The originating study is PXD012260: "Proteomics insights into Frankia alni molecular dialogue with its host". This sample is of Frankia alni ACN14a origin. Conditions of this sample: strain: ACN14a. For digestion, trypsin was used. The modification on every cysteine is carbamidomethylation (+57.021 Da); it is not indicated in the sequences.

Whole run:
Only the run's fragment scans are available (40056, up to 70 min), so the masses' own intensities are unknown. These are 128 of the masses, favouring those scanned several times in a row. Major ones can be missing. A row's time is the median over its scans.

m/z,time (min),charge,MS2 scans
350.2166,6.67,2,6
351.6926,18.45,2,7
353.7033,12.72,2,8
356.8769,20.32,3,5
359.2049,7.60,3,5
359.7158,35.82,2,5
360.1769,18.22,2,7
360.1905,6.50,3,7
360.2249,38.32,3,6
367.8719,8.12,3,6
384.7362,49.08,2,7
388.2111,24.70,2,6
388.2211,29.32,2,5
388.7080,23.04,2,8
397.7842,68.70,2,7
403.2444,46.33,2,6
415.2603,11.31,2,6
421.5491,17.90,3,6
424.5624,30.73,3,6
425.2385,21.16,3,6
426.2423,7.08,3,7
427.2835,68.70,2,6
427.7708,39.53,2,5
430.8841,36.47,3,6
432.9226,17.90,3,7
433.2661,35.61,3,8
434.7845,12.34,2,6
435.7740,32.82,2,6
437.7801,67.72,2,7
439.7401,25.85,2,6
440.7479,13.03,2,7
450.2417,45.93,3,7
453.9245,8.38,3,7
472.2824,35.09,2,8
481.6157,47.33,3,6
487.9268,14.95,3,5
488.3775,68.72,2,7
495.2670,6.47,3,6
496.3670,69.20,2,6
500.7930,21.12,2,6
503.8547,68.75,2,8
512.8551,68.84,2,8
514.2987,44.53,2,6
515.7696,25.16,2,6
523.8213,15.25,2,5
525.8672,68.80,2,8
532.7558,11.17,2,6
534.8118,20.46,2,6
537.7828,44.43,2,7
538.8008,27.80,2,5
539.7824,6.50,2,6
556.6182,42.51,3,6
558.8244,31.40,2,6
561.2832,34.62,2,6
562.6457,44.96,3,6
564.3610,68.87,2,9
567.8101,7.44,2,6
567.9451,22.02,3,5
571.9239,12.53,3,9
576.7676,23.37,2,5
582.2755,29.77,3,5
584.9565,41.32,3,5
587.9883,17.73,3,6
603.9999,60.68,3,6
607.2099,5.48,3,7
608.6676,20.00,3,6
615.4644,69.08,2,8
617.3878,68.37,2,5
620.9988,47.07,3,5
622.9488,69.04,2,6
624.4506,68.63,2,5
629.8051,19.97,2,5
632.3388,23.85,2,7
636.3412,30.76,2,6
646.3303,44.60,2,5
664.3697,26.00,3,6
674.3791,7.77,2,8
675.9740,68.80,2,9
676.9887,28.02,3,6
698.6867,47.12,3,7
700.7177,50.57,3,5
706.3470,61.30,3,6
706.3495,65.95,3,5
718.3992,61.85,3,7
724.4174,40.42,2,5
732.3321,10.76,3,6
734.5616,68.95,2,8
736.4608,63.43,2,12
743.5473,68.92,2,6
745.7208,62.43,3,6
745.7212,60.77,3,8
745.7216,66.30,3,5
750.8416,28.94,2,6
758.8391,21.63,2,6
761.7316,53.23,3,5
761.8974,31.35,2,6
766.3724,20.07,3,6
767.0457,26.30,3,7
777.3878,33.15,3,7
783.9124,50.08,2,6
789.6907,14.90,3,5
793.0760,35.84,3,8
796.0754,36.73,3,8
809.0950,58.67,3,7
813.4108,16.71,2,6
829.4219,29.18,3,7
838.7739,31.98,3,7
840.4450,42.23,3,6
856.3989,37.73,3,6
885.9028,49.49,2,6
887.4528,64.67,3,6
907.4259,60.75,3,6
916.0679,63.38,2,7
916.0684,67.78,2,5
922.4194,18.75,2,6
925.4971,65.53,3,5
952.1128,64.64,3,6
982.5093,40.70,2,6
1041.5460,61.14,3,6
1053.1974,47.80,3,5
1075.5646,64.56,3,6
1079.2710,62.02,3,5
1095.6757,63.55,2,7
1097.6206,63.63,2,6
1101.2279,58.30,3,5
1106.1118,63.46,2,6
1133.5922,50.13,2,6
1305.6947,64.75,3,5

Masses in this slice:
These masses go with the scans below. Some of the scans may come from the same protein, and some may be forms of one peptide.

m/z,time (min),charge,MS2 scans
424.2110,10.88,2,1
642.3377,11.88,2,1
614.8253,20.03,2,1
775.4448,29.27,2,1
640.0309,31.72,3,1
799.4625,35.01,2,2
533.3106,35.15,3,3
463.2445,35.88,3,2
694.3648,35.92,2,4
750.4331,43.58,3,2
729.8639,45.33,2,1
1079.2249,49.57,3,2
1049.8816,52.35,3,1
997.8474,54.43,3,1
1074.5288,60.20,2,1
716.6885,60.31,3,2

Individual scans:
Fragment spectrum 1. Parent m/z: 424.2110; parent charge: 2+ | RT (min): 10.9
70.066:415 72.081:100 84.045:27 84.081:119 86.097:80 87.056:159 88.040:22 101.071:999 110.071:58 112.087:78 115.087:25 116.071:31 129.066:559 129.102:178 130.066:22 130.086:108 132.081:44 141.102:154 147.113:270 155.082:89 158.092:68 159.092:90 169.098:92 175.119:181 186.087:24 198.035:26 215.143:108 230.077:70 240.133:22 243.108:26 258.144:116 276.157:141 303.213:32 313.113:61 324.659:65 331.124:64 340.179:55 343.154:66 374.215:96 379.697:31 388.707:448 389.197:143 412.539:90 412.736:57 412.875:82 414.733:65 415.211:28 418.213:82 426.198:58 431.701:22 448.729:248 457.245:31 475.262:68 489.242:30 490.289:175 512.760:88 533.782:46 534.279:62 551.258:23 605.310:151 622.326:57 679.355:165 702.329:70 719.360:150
Ranked matches:
1) GANDTLEK [0.99]
Protein: Superoxide dismutase (sodF, Q0RHP6)
Peaks accounted for:
m/z 101.071: a2
m/z 129.066: b2
m/z 147.113: y1
m/z 129.102: y1-H2O
m/z 490.289: y4
m/z 87.056: N immonium
m/z 605.310: y5
m/z 719.360: y6
m/z 276.157: y2
m/z 84.081: K-NH3 immonium
m/z 258.144: y2-H2O
m/z 130.086: y1-NH3
m/z 86.097: L/I immonium
m/z 702.329: y6-NH3
m/z 331.124: NDT internal
m/z 313.113: NDT-H2O internal
m/z 415.211: parent-H2O++
m/z 84.045: E-H2O immonium
m/z 243.108: b3
m/z 88.040: D immonium

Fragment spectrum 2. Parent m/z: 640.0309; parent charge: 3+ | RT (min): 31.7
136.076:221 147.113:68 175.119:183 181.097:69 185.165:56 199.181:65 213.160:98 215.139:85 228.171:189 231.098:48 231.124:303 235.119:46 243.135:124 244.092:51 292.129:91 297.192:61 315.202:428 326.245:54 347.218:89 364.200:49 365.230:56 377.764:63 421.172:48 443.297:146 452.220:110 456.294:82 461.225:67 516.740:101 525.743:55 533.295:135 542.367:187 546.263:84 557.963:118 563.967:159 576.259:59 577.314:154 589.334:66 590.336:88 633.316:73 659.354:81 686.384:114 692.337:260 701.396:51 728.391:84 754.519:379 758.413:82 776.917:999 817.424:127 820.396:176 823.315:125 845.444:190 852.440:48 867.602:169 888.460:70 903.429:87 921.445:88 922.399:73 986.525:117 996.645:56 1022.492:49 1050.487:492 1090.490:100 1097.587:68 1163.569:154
Ranked matches:
1) YRSAVDQTEIIVVKPAK at M+1 [0.99]
Protein: Uncharacterized protein (FRAAL1951, Q0RPD2)
Peaks accounted for:
m/z 1050.487: b9
m/z 315.202: y3
m/z 754.519: y7
m/z 692.337: b6
m/z 136.076: Y immonium
m/z 228.171: VK internal
m/z 542.367: y5
m/z 820.396: b7
m/z 867.602: y8
m/z 1163.569: b10
m/z 577.314: b5
m/z 443.297: y4
m/z 243.135: EI internal
m/z 452.220: b8-H2O++
m/z 516.740: b9-H2O++
m/z 213.160: IV internal
m/z 921.445: b8
m/z 903.429: b8-H2O
m/z 215.139: EI-CO internal
m/z 147.113: y1
m/z 461.225: b8++
m/z 377.764: y7++
m/z 297.192: y3-H2O
m/z 185.165: IV-CO internal
m/z 996.645: y9
m/z 525.743: b9++
m/z 326.245: IIV internal
m/z 244.092: DQ internal
m/z 1022.492: a9
m/z 231.098: TE internal

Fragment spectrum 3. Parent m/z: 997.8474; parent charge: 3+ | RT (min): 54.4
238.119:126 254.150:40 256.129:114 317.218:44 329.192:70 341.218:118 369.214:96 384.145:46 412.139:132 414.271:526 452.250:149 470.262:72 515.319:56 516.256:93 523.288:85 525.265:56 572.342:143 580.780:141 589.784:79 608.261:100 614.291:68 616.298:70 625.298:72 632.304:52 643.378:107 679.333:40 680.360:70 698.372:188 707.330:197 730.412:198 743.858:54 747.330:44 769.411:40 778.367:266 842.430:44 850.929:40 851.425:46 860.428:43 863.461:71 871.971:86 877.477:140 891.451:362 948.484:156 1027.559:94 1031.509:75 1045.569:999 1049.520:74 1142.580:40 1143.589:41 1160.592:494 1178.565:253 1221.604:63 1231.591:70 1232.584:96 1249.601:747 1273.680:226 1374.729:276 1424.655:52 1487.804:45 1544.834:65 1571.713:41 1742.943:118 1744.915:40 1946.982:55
Ranked matches:
1) CGGHPVVAIGTEAPTGLTLDPAFSAGTPLGK [0.99]
Protein: Uncharacterized protein (FRAAL1951, Q0RPD2)
Peaks accounted for:
m/z 1045.569: y11
m/z 1249.601: b13
m/z 414.271: y4
m/z 1160.592: y12
m/z 891.451: b9
m/z 1374.729: y14
m/z 778.367: b8
m/z 1178.565: b12
m/z 1273.680: y13
m/z 730.412: y8
m/z 707.330: b7
m/z 572.342: y6
m/z 580.780: b12-H2O++
m/z 877.477: y9
m/z 412.139: b4
m/z 238.119: PTG-H2O internal
m/z 341.218: VAIG internal
m/z 1742.943: y18
m/z 256.129: PTG internal
m/z 643.378: y7
m/z 608.261: b6
m/z 369.214: PTGL internal
m/z 1232.584: b13-H2O iso1
m/z 1027.559: y11-H2O
m/z 516.256: b11-H2O++
m/z 871.971: y18++
m/z 523.288: y11++
m/z 589.784: b12++
m/z 1031.509: b11-H2O
m/z 1049.520: b11
m/z 470.262: PTGLT internal
m/z 625.298: b13++
m/z 863.461: y18-NH3++
m/z 1231.591: b13-H2O
m/z 616.298: b13-H2O++
m/z 1544.834: y16
m/z 1221.604: a13
m/z 515.319: y5
m/z 525.265: b11++
m/z 1946.982: b20
m/z 743.858: b16-H2O++
m/z 384.145: a4
m/z 851.425: b18-H2O++ iso1
m/z 1487.804: y15
m/z 317.218: y3
m/z 1143.589: y12-H2O iso1
m/z 1142.580: y12-H2O
m/z 850.929: b18-H2O++
m/z 679.333: a7

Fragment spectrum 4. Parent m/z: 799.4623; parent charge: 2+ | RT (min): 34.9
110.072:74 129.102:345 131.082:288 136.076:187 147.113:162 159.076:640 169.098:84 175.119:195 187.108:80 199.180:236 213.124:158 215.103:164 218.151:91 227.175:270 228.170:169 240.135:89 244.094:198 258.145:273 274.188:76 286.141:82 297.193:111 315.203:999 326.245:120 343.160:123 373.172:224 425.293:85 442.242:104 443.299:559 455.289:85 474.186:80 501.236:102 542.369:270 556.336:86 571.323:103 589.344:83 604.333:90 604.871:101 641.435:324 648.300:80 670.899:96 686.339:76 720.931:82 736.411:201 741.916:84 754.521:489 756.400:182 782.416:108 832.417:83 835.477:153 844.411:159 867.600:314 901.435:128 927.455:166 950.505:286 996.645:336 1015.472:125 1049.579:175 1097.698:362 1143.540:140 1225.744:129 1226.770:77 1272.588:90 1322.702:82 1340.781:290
Ranked matches:
1) SAVDQTEIIVVKPAK [0.99]
Protein: Uncharacterized protein (FRAAL1951, Q0RPD2)
Peaks accounted for:
m/z 315.203: y3
m/z 159.076: b2
m/z 443.299: y4
m/z 754.521: y7
m/z 1097.698: y10
m/z 129.102: y1-H2O
m/z 996.645: y9
m/z 641.435: y6
m/z 867.600: y8
m/z 1340.781: y12
m/z 131.082: a2
m/z 258.145: b3
m/z 542.369: y5
m/z 227.175: II internal
m/z 199.180: II-CO internal
m/z 373.172: b4
m/z 244.094: DQ internal
m/z 228.170: VK internal
m/z 215.103: VD internal
m/z 147.113: y1
m/z 844.411: b8
m/z 1225.744: y11
m/z 343.160: VDQ internal
m/z 326.245: IIV internal
m/z 297.193: y3-H2O
m/z 501.236: b5
m/z 604.871: y11-NH3++
m/z 670.899: y12++
m/z 218.151: y2
m/z 240.135: b3-H2O
m/z 455.289: EIIV internal
m/z 169.098: PA internal
m/z 286.141: AVD internal
m/z 187.108: VD-CO internal
m/z 474.186: DQTE internal

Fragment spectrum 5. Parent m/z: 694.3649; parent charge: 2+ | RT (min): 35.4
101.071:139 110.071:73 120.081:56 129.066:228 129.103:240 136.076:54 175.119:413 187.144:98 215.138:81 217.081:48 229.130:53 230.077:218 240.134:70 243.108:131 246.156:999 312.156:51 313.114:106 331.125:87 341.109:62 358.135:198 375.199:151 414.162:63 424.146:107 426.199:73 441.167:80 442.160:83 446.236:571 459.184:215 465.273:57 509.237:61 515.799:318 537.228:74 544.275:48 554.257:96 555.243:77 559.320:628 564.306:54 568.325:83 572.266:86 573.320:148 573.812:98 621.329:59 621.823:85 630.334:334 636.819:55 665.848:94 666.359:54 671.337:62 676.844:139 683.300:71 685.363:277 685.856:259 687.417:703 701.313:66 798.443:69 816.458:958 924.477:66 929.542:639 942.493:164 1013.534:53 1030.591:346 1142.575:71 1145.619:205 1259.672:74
Compared with scan 1, the neutral mass is about 540.31 Da heavier. Shared peaks include scan 1's b2 and b3. Shifted by that mass: scan 1's y1 to 687.417 (y6 here), y2 to 816.458 (y7 here), y4 to 1030.591 (y9 here), y5 to 1145.619 (y10 here), y6 to 1259.672 (y11 here).
Ranked matches:
1) GANDTLEKIAEAR [0.99]
Protein: Superoxide dismutase (sodF, Q0RHP6)
Peaks accounted for:
m/z 246.156: y2
m/z 816.458: y7
m/z 687.417: y6
m/z 929.542: y8
m/z 559.320: y5
m/z 446.236: y4
m/z 175.119: y1
m/z 1030.591: y9
m/z 630.334: y11++
m/z 515.799: y9++
m/z 685.363: parent-H2O++
m/z 685.856: parent-NH3++
m/z 129.066: b2
m/z 230.077: ND internal
m/z 459.184: b5
m/z 1145.619: y10
m/z 358.135: b4
m/z 942.493: b9
m/z 375.199: y3
m/z 101.071: a2
m/z 243.108: b3
m/z 313.114: NDT-H2O internal
m/z 187.144: TL-CO internal
m/z 554.257: b6-H2O
m/z 665.848: y12++
m/z 331.125: NDT internal
m/z 572.266: b6
m/z 621.823: y11-NH3++
m/z 442.160: b5-NH3
m/z 215.138: TL internal
m/z 555.243: b6-NH3
m/z 1259.672: y11
m/z 1142.575: b11
m/z 683.300: b7-H2O
m/z 798.443: y7-H2O
m/z 701.313: b7
m/z 924.477: b9-H2O
m/z 341.109: b4-NH3
m/z 621.329: y11-H2O++
m/z 465.273: y8++
m/z 564.306: y10-H2O++
m/z 1013.534: b10
m/z 229.130: y2-NH3
m/z 544.275: a6
m/z 217.081: DT internal

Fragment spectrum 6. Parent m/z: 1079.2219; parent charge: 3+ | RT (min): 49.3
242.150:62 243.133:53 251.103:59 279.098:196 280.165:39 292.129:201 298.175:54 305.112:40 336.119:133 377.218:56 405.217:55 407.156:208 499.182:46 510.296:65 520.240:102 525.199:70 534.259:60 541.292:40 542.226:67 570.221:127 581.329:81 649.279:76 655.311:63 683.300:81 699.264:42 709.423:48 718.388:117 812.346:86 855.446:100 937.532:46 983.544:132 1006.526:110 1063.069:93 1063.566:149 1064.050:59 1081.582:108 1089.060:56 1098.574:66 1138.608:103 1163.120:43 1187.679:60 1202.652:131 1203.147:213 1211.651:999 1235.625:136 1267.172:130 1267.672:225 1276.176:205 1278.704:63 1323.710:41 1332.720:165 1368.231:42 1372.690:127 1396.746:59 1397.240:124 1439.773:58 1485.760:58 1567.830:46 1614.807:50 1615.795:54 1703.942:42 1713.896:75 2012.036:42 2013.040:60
Ranked matches:
1) YDYGALEPSIIGQIVELHHDKHHATYVK at M+2 [0.99]
Protein: Superoxide dismutase (sodF, Q0RHP6)
Peaks accounted for:
m/z 1211.651: y21++
m/z 1267.672: y22-NH3++
m/z 1203.147: y21-NH3++
m/z 407.156: DYGA internal
m/z 1276.176: y22++
m/z 292.129: YGA internal
m/z 279.098: b2
m/z 1332.720: y23++
m/z 1063.566: y18++ iso1
m/z 1235.625: y10
m/z 336.119: DYG internal
m/z 983.544: y8
m/z 1202.652: y21-H2O++
m/z 1267.172: y22-H2O++
m/z 570.221: b5
m/z 1372.690: y11
m/z 1397.240: y25++ iso1
m/z 718.388: y6
m/z 1006.526: y17++
m/z 855.446: y7
m/z 1063.069: y18++
m/z 812.346: b7
m/z 683.300: b6
m/z 581.329: y5
m/z 1713.896: y14
m/z 542.226: a5
m/z 1098.574: y9
m/z 510.296: y4
m/z 655.311: a6
m/z 242.150: QI internal
m/z 2013.040: y17 iso1
m/z 1396.746: y25++
m/z 251.103: a2
m/z 1485.760: y12
m/z 298.175: PSI internal
m/z 243.133: LE internal
m/z 1614.807: y13
m/z 499.182: b4
m/z 1163.120: y20++
m/z 2012.036: y17
m/z 1368.231: y24++
m/z 1323.710: y23-H2O++
m/z 280.165: PSI-H2O internal

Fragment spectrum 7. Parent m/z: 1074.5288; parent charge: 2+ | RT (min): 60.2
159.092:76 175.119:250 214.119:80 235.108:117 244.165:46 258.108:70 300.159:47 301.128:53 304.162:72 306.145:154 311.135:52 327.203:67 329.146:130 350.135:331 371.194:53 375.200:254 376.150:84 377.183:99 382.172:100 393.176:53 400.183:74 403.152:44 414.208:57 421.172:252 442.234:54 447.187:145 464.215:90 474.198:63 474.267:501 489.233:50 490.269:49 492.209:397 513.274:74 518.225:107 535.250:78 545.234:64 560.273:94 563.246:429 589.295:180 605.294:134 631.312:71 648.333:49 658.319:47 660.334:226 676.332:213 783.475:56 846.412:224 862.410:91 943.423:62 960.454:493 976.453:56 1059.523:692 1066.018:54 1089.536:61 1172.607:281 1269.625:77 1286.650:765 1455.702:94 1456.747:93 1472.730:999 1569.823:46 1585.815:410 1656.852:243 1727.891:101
Ranked matches:
1) ADYAAALWNIVNWADVAER [0.99]
Protein: Superoxide dismutase (sodF, Q0RHP6)
Peaks accounted for:
m/z 1472.730: y12
m/z 1286.650: y11
m/z 1059.523: y9
m/z 474.267: y4
m/z 960.454: y8
m/z 563.246: b6
m/z 1585.815: y13
m/z 492.209: b5
m/z 350.135: b3
m/z 1172.607: y10
m/z 375.200: y3
m/z 421.172: b4
m/z 175.119: y1
m/z 1656.852: y14
m/z 660.334: y6
m/z 846.412: y7
m/z 676.332: b7
m/z 589.295: y5
m/z 306.145: YAA internal
m/z 235.108: YA internal
m/z 1727.891: y15
m/z 377.183: YAAA internal
m/z 1455.702: y12-NH3
m/z 862.410: b8
m/z 464.215: a5
m/z 214.119: VN internal
m/z 535.250: a6
m/z 1269.625: y11-NH3
m/z 159.092: W immonium
m/z 304.162: y2
m/z 327.203: NIV internal
m/z 545.234: b6-H2O
m/z 474.198: b5-H2O
m/z 943.423: y8-NH3
m/z 1089.536: b10
m/z 976.453: b9
m/z 1066.018: parent-NH3++
m/z 393.176: a4
m/z 301.128: WN internal
m/z 648.333: a7
m/z 658.319: b7-H2O

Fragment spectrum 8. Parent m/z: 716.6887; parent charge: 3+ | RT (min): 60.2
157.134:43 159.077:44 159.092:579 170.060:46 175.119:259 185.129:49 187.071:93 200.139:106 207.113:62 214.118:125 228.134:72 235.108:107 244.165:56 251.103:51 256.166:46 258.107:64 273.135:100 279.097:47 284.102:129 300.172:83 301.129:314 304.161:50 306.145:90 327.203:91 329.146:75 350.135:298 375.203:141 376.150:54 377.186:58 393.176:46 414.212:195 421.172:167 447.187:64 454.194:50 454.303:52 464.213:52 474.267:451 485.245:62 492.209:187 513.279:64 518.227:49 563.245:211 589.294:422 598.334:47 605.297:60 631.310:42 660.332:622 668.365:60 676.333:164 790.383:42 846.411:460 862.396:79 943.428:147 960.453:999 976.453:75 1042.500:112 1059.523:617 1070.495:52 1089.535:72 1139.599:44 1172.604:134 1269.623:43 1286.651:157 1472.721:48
The same neutral mass as scan 7, in a different charge state and at about the same time. Shared peaks include scan 7's y5, y6, y7, y8, y9, y10, y11 and y12.
Ranked matches:
1) ADYAAALWNIVNWADVAER [0.99]
Protein: Superoxide dismutase (sodF, Q0RHP6)
Peaks accounted for:
m/z 960.453: y8
m/z 660.332: y6
m/z 1059.523: y9
m/z 159.092: W immonium
m/z 846.411: y7
m/z 474.267: y4
m/z 589.294: y5
m/z 301.129: WN internal
m/z 350.135: b3
m/z 175.119: y1
m/z 563.245: b6
m/z 414.212: LWN internal
m/z 492.209: b5
m/z 421.172: b4
m/z 676.333: b7
m/z 1286.651: y11
m/z 943.428: y8-NH3
m/z 1172.604: y10
m/z 214.118: VN internal
m/z 1042.500: y9-NH3
m/z 235.108: YA internal
m/z 200.139: NI-CO internal
m/z 273.135: WN-CO internal
m/z 187.071: b2
m/z 327.203: NIV internal
m/z 306.145: YAA internal
m/z 300.172: LW internal
m/z 976.453: b9
m/z 1089.535: b10
m/z 228.134: NI internal
m/z 513.279: WNIV internal
m/z 207.113: YA-CO internal
m/z 464.213: a5
m/z 251.103: DY-CO internal
m/z 304.161: y2
m/z 185.129: AL internal
m/z 1472.721: y12
m/z 279.097: DY internal
m/z 393.176: a4
m/z 256.166: AAL internal
m/z 159.077: a2
m/z 157.134: AL-CO internal
m/z 1269.623: y11-NH3

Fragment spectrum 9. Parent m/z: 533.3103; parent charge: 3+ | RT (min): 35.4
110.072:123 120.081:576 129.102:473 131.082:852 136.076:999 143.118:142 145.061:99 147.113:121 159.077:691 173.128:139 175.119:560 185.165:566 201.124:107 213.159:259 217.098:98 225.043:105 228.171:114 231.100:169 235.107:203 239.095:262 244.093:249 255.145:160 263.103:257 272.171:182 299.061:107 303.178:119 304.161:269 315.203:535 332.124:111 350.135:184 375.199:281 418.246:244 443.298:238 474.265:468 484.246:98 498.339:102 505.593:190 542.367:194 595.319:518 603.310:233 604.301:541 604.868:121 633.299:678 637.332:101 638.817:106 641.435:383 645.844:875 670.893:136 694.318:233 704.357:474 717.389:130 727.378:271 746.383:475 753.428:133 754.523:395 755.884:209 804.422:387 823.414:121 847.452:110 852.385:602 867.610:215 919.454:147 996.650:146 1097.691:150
The same neutral mass as scan 4, in a different charge state and at about the same time. Shared peaks include that scan's y4, y5, y6, y7, y8, y9, y10 and y12++.
Ranked matches:
1) SAVDQTEIIVVKPAK [0.99]
Protein: Uncharacterized protein (FRAAL1951, Q0RPD2)
Peaks accounted for:
m/z 131.082: a2
m/z 159.077: b2
m/z 315.203: y3
m/z 129.102: y1-H2O
m/z 754.523: y7
m/z 641.435: y6
m/z 443.298: y4
m/z 867.610: y8
m/z 542.367: y5
m/z 1097.691: y10
m/z 996.650: y9
m/z 670.893: y12++
m/z 604.868: y11-NH3++
m/z 147.113: y1
m/z 201.124: y2-NH3

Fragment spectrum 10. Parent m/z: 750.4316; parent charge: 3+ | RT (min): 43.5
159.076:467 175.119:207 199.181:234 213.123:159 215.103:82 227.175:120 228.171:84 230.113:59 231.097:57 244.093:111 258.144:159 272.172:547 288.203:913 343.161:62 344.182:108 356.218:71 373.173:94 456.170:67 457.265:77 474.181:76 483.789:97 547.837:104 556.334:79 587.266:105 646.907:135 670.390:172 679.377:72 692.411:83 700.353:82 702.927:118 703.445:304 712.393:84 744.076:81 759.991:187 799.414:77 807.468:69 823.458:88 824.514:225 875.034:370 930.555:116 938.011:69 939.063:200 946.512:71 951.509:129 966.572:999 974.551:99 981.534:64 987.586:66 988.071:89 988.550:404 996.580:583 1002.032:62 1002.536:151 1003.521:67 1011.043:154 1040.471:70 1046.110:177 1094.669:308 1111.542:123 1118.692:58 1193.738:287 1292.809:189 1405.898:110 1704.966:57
Relative to scan 4, this peptide measures about 651.36 Da heavier. The peaks in common include scan 4's b2, b3 and b4. Moved by the same mass: that scan's y3 to 966.572 (y9 here), y4 to 1094.669 (y10 here), y5 to 1193.738 (y11 here), y6 to 1292.809 (y12 here), y7 to 1405.898 (y13 here).
Ranked matches:
1) SAVDQTEIIVVKPAKGPIDLR [0.99]
Protein: Uncharacterized protein (FRAAL1951, Q0RPD2)
Peaks accounted for:
m/z 966.572: y9
m/z 288.203: y2
m/z 996.580: y18++
m/z 159.076: b2
m/z 875.034: y16++
m/z 1094.669: y10
m/z 703.445: y13++
m/z 1193.738: y11
m/z 199.181: II-CO internal
m/z 824.514: y15++
m/z 175.119: y1
m/z 939.063: y17++
m/z 1292.809: y12
m/z 759.991: y14++
m/z 1046.110: y19++
m/z 670.390: y6
m/z 258.144: b3
m/z 646.907: y12++
m/z 227.175: II internal
m/z 930.555: y17-NH3++
m/z 244.093: DQ internal
m/z 1405.898: y13
m/z 344.182: TEI internal
m/z 547.837: y10++
m/z 483.789: y9++
m/z 373.173: b4
m/z 988.071: y18-NH3++
m/z 228.171: VK internal
m/z 215.103: VD internal
m/z 457.265: TEII internal
m/z 474.181: DQTE internal
m/z 356.218: EII internal
m/z 343.161: VDQ internal
m/z 230.113: QT internal
m/z 231.097: TE internal

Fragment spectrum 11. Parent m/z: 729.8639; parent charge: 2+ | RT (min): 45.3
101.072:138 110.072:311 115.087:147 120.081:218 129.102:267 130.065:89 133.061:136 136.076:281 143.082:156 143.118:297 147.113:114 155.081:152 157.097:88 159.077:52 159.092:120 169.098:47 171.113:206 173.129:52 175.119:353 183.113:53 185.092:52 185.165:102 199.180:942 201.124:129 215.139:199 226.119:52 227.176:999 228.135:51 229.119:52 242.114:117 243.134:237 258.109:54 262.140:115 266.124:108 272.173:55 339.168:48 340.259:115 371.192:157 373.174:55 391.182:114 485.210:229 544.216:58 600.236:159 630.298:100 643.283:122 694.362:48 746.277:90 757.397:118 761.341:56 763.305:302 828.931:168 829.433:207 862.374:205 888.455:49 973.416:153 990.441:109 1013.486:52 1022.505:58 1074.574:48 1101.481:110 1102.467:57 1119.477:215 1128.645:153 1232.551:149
Ranked matches:
1) LLIEQVYDHQSN [0.99]
Protein: Superoxide dismutase (sodF, Q0RHP6)
Peaks accounted for:
m/z 227.176: b2
m/z 199.180: a2
m/z 110.072: H immonium
m/z 763.305: y6
m/z 136.076: Y immonium
m/z 243.134: IE internal
m/z 485.210: y4
m/z 1119.477: y9
m/z 862.374: y7
m/z 215.139: IE-CO internal
m/z 600.236: y5
m/z 371.192: IEQ internal
m/z 973.416: y8-NH3
m/z 1232.551: y10
m/z 101.072: Q immonium
m/z 133.061: y1
m/z 340.259: b3
m/z 1101.481: y9-H2O
m/z 990.441: y8
m/z 266.124: HQ internal
m/z 746.277: y6-NH3
m/z 544.216: YDHQ internal
m/z 258.109: EQ internal
m/z 228.135: QV internal

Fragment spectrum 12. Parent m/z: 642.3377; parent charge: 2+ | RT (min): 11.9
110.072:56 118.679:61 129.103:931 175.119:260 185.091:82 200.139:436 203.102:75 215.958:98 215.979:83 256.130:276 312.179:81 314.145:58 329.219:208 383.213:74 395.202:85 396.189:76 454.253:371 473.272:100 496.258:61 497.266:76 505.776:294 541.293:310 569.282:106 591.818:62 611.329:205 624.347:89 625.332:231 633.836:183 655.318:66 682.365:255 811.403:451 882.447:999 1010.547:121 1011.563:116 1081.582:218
Ranked matches:
1) TTAKAELDAAHR [0.99]
Protein: FMN dependent NADH:quinone oxidoreductase (azoR, Q0RN11)
Peaks accounted for:
m/z 882.447: y8
m/z 811.403: y7
m/z 200.139: AK internal
m/z 454.253: y4
m/z 541.293: y10++
m/z 505.776: y9++
m/z 256.130: b3-H2O
m/z 175.119: y1
m/z 682.365: y6
m/z 1081.582: y10
m/z 1010.547: y9
m/z 569.282: y5
m/z 473.272: b5
m/z 185.091: b2-H2O
m/z 312.179: y2
m/z 497.266: y9-NH3++
m/z 203.102: b2
m/z 383.213: y3
m/z 591.818: y11++
m/z 110.072: H immonium

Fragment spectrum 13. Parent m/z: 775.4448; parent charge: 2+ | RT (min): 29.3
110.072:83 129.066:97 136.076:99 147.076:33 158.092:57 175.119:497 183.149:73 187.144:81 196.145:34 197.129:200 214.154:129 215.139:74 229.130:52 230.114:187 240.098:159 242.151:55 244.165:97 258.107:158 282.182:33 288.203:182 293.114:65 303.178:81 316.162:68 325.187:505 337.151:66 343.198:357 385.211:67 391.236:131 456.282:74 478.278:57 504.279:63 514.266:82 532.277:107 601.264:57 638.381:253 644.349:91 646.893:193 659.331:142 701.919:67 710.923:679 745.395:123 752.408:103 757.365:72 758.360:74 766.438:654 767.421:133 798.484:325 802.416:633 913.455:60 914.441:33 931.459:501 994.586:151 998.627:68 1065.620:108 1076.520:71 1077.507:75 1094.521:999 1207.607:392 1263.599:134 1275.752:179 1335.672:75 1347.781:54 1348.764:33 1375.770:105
Ranked matches:
1) EQPLAGRPAVVVSAR [0.90]
Protein: FMN dependent NADH:quinone oxidoreductase (azoR, Q0RN11)
Peaks accounted for:
m/z 710.923: y14++
m/z 766.438: parent-H2O++
m/z 175.119: y1
m/z 798.484: y8
m/z 638.381: y13-NH3++
m/z 646.893: y13++
m/z 230.114: a2
m/z 1275.752: y13-NH3
m/z 240.098: b2-H2O
m/z 258.107: b2
m/z 994.586: y10-NH3
m/z 391.236: y8-NH3++
m/z 1065.620: y11-NH3
m/z 1375.770: b14
m/z 752.408: b7
m/z 316.162: y3-NH3
m/z 701.919: y14-H2O++
m/z 337.151: b3-H2O
m/z 158.092: y1-NH3
m/z 242.151: LAG internal
m/z 1347.781: a14
m/z 229.130: y2-NH3
m/z 282.182: PLA internal
Looks chimeric with: ITQIYEGTNQVQR [z=2] - b2 215.139, y2 303.178, b3 343.198, b4 456.282, y5 644.349, y6 745.395, y7 802.416, y8 931.459, y9 1094.521, y10 1207.607, y11 1335.672

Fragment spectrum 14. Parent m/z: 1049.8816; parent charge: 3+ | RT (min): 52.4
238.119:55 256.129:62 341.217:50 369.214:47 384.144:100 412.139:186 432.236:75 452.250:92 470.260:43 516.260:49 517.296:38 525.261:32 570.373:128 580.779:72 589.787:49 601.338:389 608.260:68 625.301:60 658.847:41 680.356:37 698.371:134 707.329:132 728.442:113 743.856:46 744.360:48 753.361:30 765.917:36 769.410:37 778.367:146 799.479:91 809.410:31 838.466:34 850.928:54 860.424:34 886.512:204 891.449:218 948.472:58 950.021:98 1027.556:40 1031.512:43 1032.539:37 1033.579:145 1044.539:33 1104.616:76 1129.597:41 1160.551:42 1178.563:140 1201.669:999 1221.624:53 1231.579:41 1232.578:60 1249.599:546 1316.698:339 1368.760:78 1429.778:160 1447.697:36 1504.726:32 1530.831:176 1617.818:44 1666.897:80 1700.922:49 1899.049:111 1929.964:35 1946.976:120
Relative to scan 3, the neutral mass is about 156.10 Da heavier. Recurring here: scan 3's b8, b9, b11++, b12, b12++, b13, b13++ and b20. Shifted by that mass: scan 3's y4 to 570.373 (y5 here), y6 to 728.442 (y7 here), y7 to 799.479 (y8 here), y8 to 886.512 (y9 here), y9 to 1033.579 (y10 here).
Ranked matches:
1) CGGHPVVAIGTEAPTGLTLDPAFSAGTPLGKR [0.99]
Protein: Uncharacterized protein (FRAAL1951, Q0RPD2)
Peaks accounted for:
m/z 1201.669: y12
m/z 1249.599: b13
m/z 601.338: y12++
m/z 1316.698: y13
m/z 891.449: b9
m/z 886.512: y9
m/z 412.139: b4
m/z 1530.831: y15
m/z 1429.778: y14
m/z 778.367: b8
m/z 1033.579: y10
m/z 1178.563: b12
m/z 707.329: b7
m/z 570.373: y5
m/z 1946.976: b20
m/z 728.442: y7
m/z 1899.049: y19
m/z 384.144: a4
m/z 950.021: y19++
m/z 799.479: y8
m/z 1368.760: y28++
m/z 1104.616: y11
m/z 580.779: b12-H2O++
m/z 608.260: b6
m/z 256.129: PTG internal
m/z 625.301: b13++
m/z 1232.578: b13-H2O iso1
m/z 948.472: b10
m/z 238.119: PTG-H2O internal
m/z 850.928: b18-H2O++
m/z 341.217: VAIG internal
m/z 516.260: b11-H2O++
m/z 1700.922: y17
m/z 589.787: b12++
m/z 744.360: b16-H2O++ iso1
m/z 369.214: PTGL internal
m/z 743.856: b16-H2O++
m/z 1617.818: b17
m/z 1031.512: b11-H2O
m/z 470.260: PTGLT internal
m/z 1160.551: b12-H2O
m/z 1231.579: b13-H2O
m/z 658.847: y13++
m/z 517.296: y10++
m/z 1447.697: b15
m/z 765.917: y15++
m/z 1504.726: b16
m/z 525.261: b11++
m/z 809.410: b17++

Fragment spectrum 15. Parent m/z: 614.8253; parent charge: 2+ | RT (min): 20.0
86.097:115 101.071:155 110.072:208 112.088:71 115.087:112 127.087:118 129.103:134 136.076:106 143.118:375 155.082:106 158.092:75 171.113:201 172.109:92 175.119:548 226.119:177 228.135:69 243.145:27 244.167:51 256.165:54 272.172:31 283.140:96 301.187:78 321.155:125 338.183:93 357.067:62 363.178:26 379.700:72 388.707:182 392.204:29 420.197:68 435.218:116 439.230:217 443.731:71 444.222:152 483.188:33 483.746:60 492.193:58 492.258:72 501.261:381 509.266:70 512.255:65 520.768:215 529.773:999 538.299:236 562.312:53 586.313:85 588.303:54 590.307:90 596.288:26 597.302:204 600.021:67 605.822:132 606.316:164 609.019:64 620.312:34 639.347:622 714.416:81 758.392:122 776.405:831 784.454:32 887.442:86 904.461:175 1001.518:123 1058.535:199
Ranked matches:
1) GLGPQHTVTYR [0.99]
Protein: FMN dependent NADH:quinone oxidoreductase (azoR, Q0RN11)
Peaks accounted for:
m/z 529.773: y9++
m/z 776.405: y6
m/z 639.347: y5
m/z 175.119: y1
m/z 501.261: y8++
m/z 143.118: a2
m/z 538.299: y4
m/z 439.230: y3
m/z 520.768: y9-H2O++
m/z 110.072: H immonium
m/z 171.113: b2
m/z 1058.535: y9
m/z 388.707: y6++
m/z 226.119: PQ internal
m/z 904.461: y7
m/z 606.316: parent-NH3++
m/z 101.071: Q immonium
m/z 444.222: y7-NH3++
m/z 605.822: parent-H2O++
m/z 321.155: y2-NH3
m/z 1001.518: y8
m/z 758.392: y6-H2O
m/z 127.087: GP-CO internal
m/z 86.097: L/I immonium
m/z 136.076: Y immonium
m/z 155.082: GP internal
m/z 283.140: GPQ internal
m/z 338.183: y2
m/z 590.307: b6
m/z 887.442: y7-NH3
m/z 586.313: y10++
m/z 158.092: y1-NH3
m/z 492.258: y8-H2O++
m/z 379.700: y6-H2O++
m/z 112.088: R-NH3 immonium
m/z 443.731: y7-H2O++
m/z 228.135: b3
m/z 420.197: GPQH internal
m/z 562.312: a6
m/z 363.178: PQH internal

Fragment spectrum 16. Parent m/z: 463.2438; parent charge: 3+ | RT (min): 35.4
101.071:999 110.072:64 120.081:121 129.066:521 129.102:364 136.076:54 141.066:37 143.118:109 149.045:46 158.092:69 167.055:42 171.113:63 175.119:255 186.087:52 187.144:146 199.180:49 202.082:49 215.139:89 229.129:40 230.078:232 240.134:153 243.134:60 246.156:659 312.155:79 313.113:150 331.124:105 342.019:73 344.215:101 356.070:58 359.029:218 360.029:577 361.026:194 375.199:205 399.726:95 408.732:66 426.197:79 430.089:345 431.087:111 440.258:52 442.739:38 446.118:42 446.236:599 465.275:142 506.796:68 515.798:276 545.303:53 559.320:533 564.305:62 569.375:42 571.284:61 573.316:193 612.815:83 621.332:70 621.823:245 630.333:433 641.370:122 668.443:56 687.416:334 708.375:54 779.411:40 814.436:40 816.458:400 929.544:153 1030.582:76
The same neutral mass as scan 5, in a different charge state and at about the same time. Shared peaks include that scan's y5, y6, y7, y8, y8++, y9, y9++ and y11++.
Ranked matches:
1) GANDTLEKIAEAR [0.99]
Protein: Superoxide dismutase (sodF, Q0RHP6)
Peaks accounted for:
m/z 101.071: a2
m/z 246.156: y2
m/z 446.236: y4
m/z 559.320: y5
m/z 129.066: b2
m/z 630.333: y11++
m/z 816.458: y7
m/z 687.416: y6
m/z 515.798: y9++
m/z 175.119: y1
m/z 621.823: y11-NH3++
m/z 230.078: ND internal
m/z 375.199: y3
m/z 573.316: y10++
m/z 929.544: y8
m/z 313.113: NDT-H2O internal
m/z 187.144: TL-CO internal
m/z 465.275: y8++
m/z 331.124: NDT internal
m/z 344.215: y6++
m/z 399.726: y7-H2O++
m/z 215.139: TL internal
m/z 1030.582: y9
m/z 621.332: y11-H2O++
m/z 158.092: y1-NH3
m/z 506.796: y9-H2O++
m/z 408.732: y7++
m/z 564.305: y10-H2O++
m/z 243.134: LE internal
m/z 186.087: AN internal
m/z 202.082: ND-CO internal
m/z 229.129: y2-NH3

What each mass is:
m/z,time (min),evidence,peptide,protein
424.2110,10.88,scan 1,GANDTLEK,sodF
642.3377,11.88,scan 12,TTAKAELDAAHR,azoR
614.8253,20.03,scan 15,GLGPQHTVTYR,azoR
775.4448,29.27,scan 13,EQPLAGRPAVVVSAR,azoR
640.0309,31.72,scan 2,YRSAVDQTEIIVVKPAK at M+1,Uncharacterized protein (Q0RPD2)
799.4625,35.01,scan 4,SAVDQTEIIVVKPAK,Uncharacterized protein (Q0RPD2)
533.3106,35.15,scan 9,SAVDQTEIIVVKPAK,Uncharacterized protein (Q0RPD2)
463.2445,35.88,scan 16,GANDTLEKIAEAR,sodF
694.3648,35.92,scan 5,GANDTLEKIAEAR,sodF
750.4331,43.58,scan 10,SAVDQTEIIVVKPAKGPIDLR,Uncharacterized protein (Q0RPD2)
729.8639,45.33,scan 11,LLIEQVYDHQSN,sodF
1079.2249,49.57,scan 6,YDYGALEPSIIGQIVELHHDKHHATYVK at M+2,sodF
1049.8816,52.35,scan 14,CGGHPVVAIGTEAPTGLTLDPAFSAGTPLGKR,Uncharacterized protein (Q0RPD2)
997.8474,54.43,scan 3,CGGHPVVAIGTEAPTGLTLDPAFSAGTPLGK,Uncharacterized protein (Q0RPD2)
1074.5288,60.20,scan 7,ADYAAALWNIVNWADVAER,sodF
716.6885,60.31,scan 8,ADYAAALWNIVNWADVAER,sodF

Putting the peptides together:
- Scans 1, 5, 6, 7, 8, 11 and 16: 5 peptides of Superoxide dismutase (sodF, Q0RHP6). These scans cover residues 26-66, 152-163 and 190-208 of its 218 residues.
- Scans 2, 3, 4, 9, 10 and 14: 5 peptides of Uncharacterized protein (FRAAL1951, Q0RPD2). These scans cover residues 11-65 of its 104 residues.
- Scans 12, 13 and 15: 3 peptides of FMN dependent NADH:quinone oxidoreductase (azoR, Q0RN11). These scans cover residues 31-41, 125-139 and 192-203 of its 220 residues.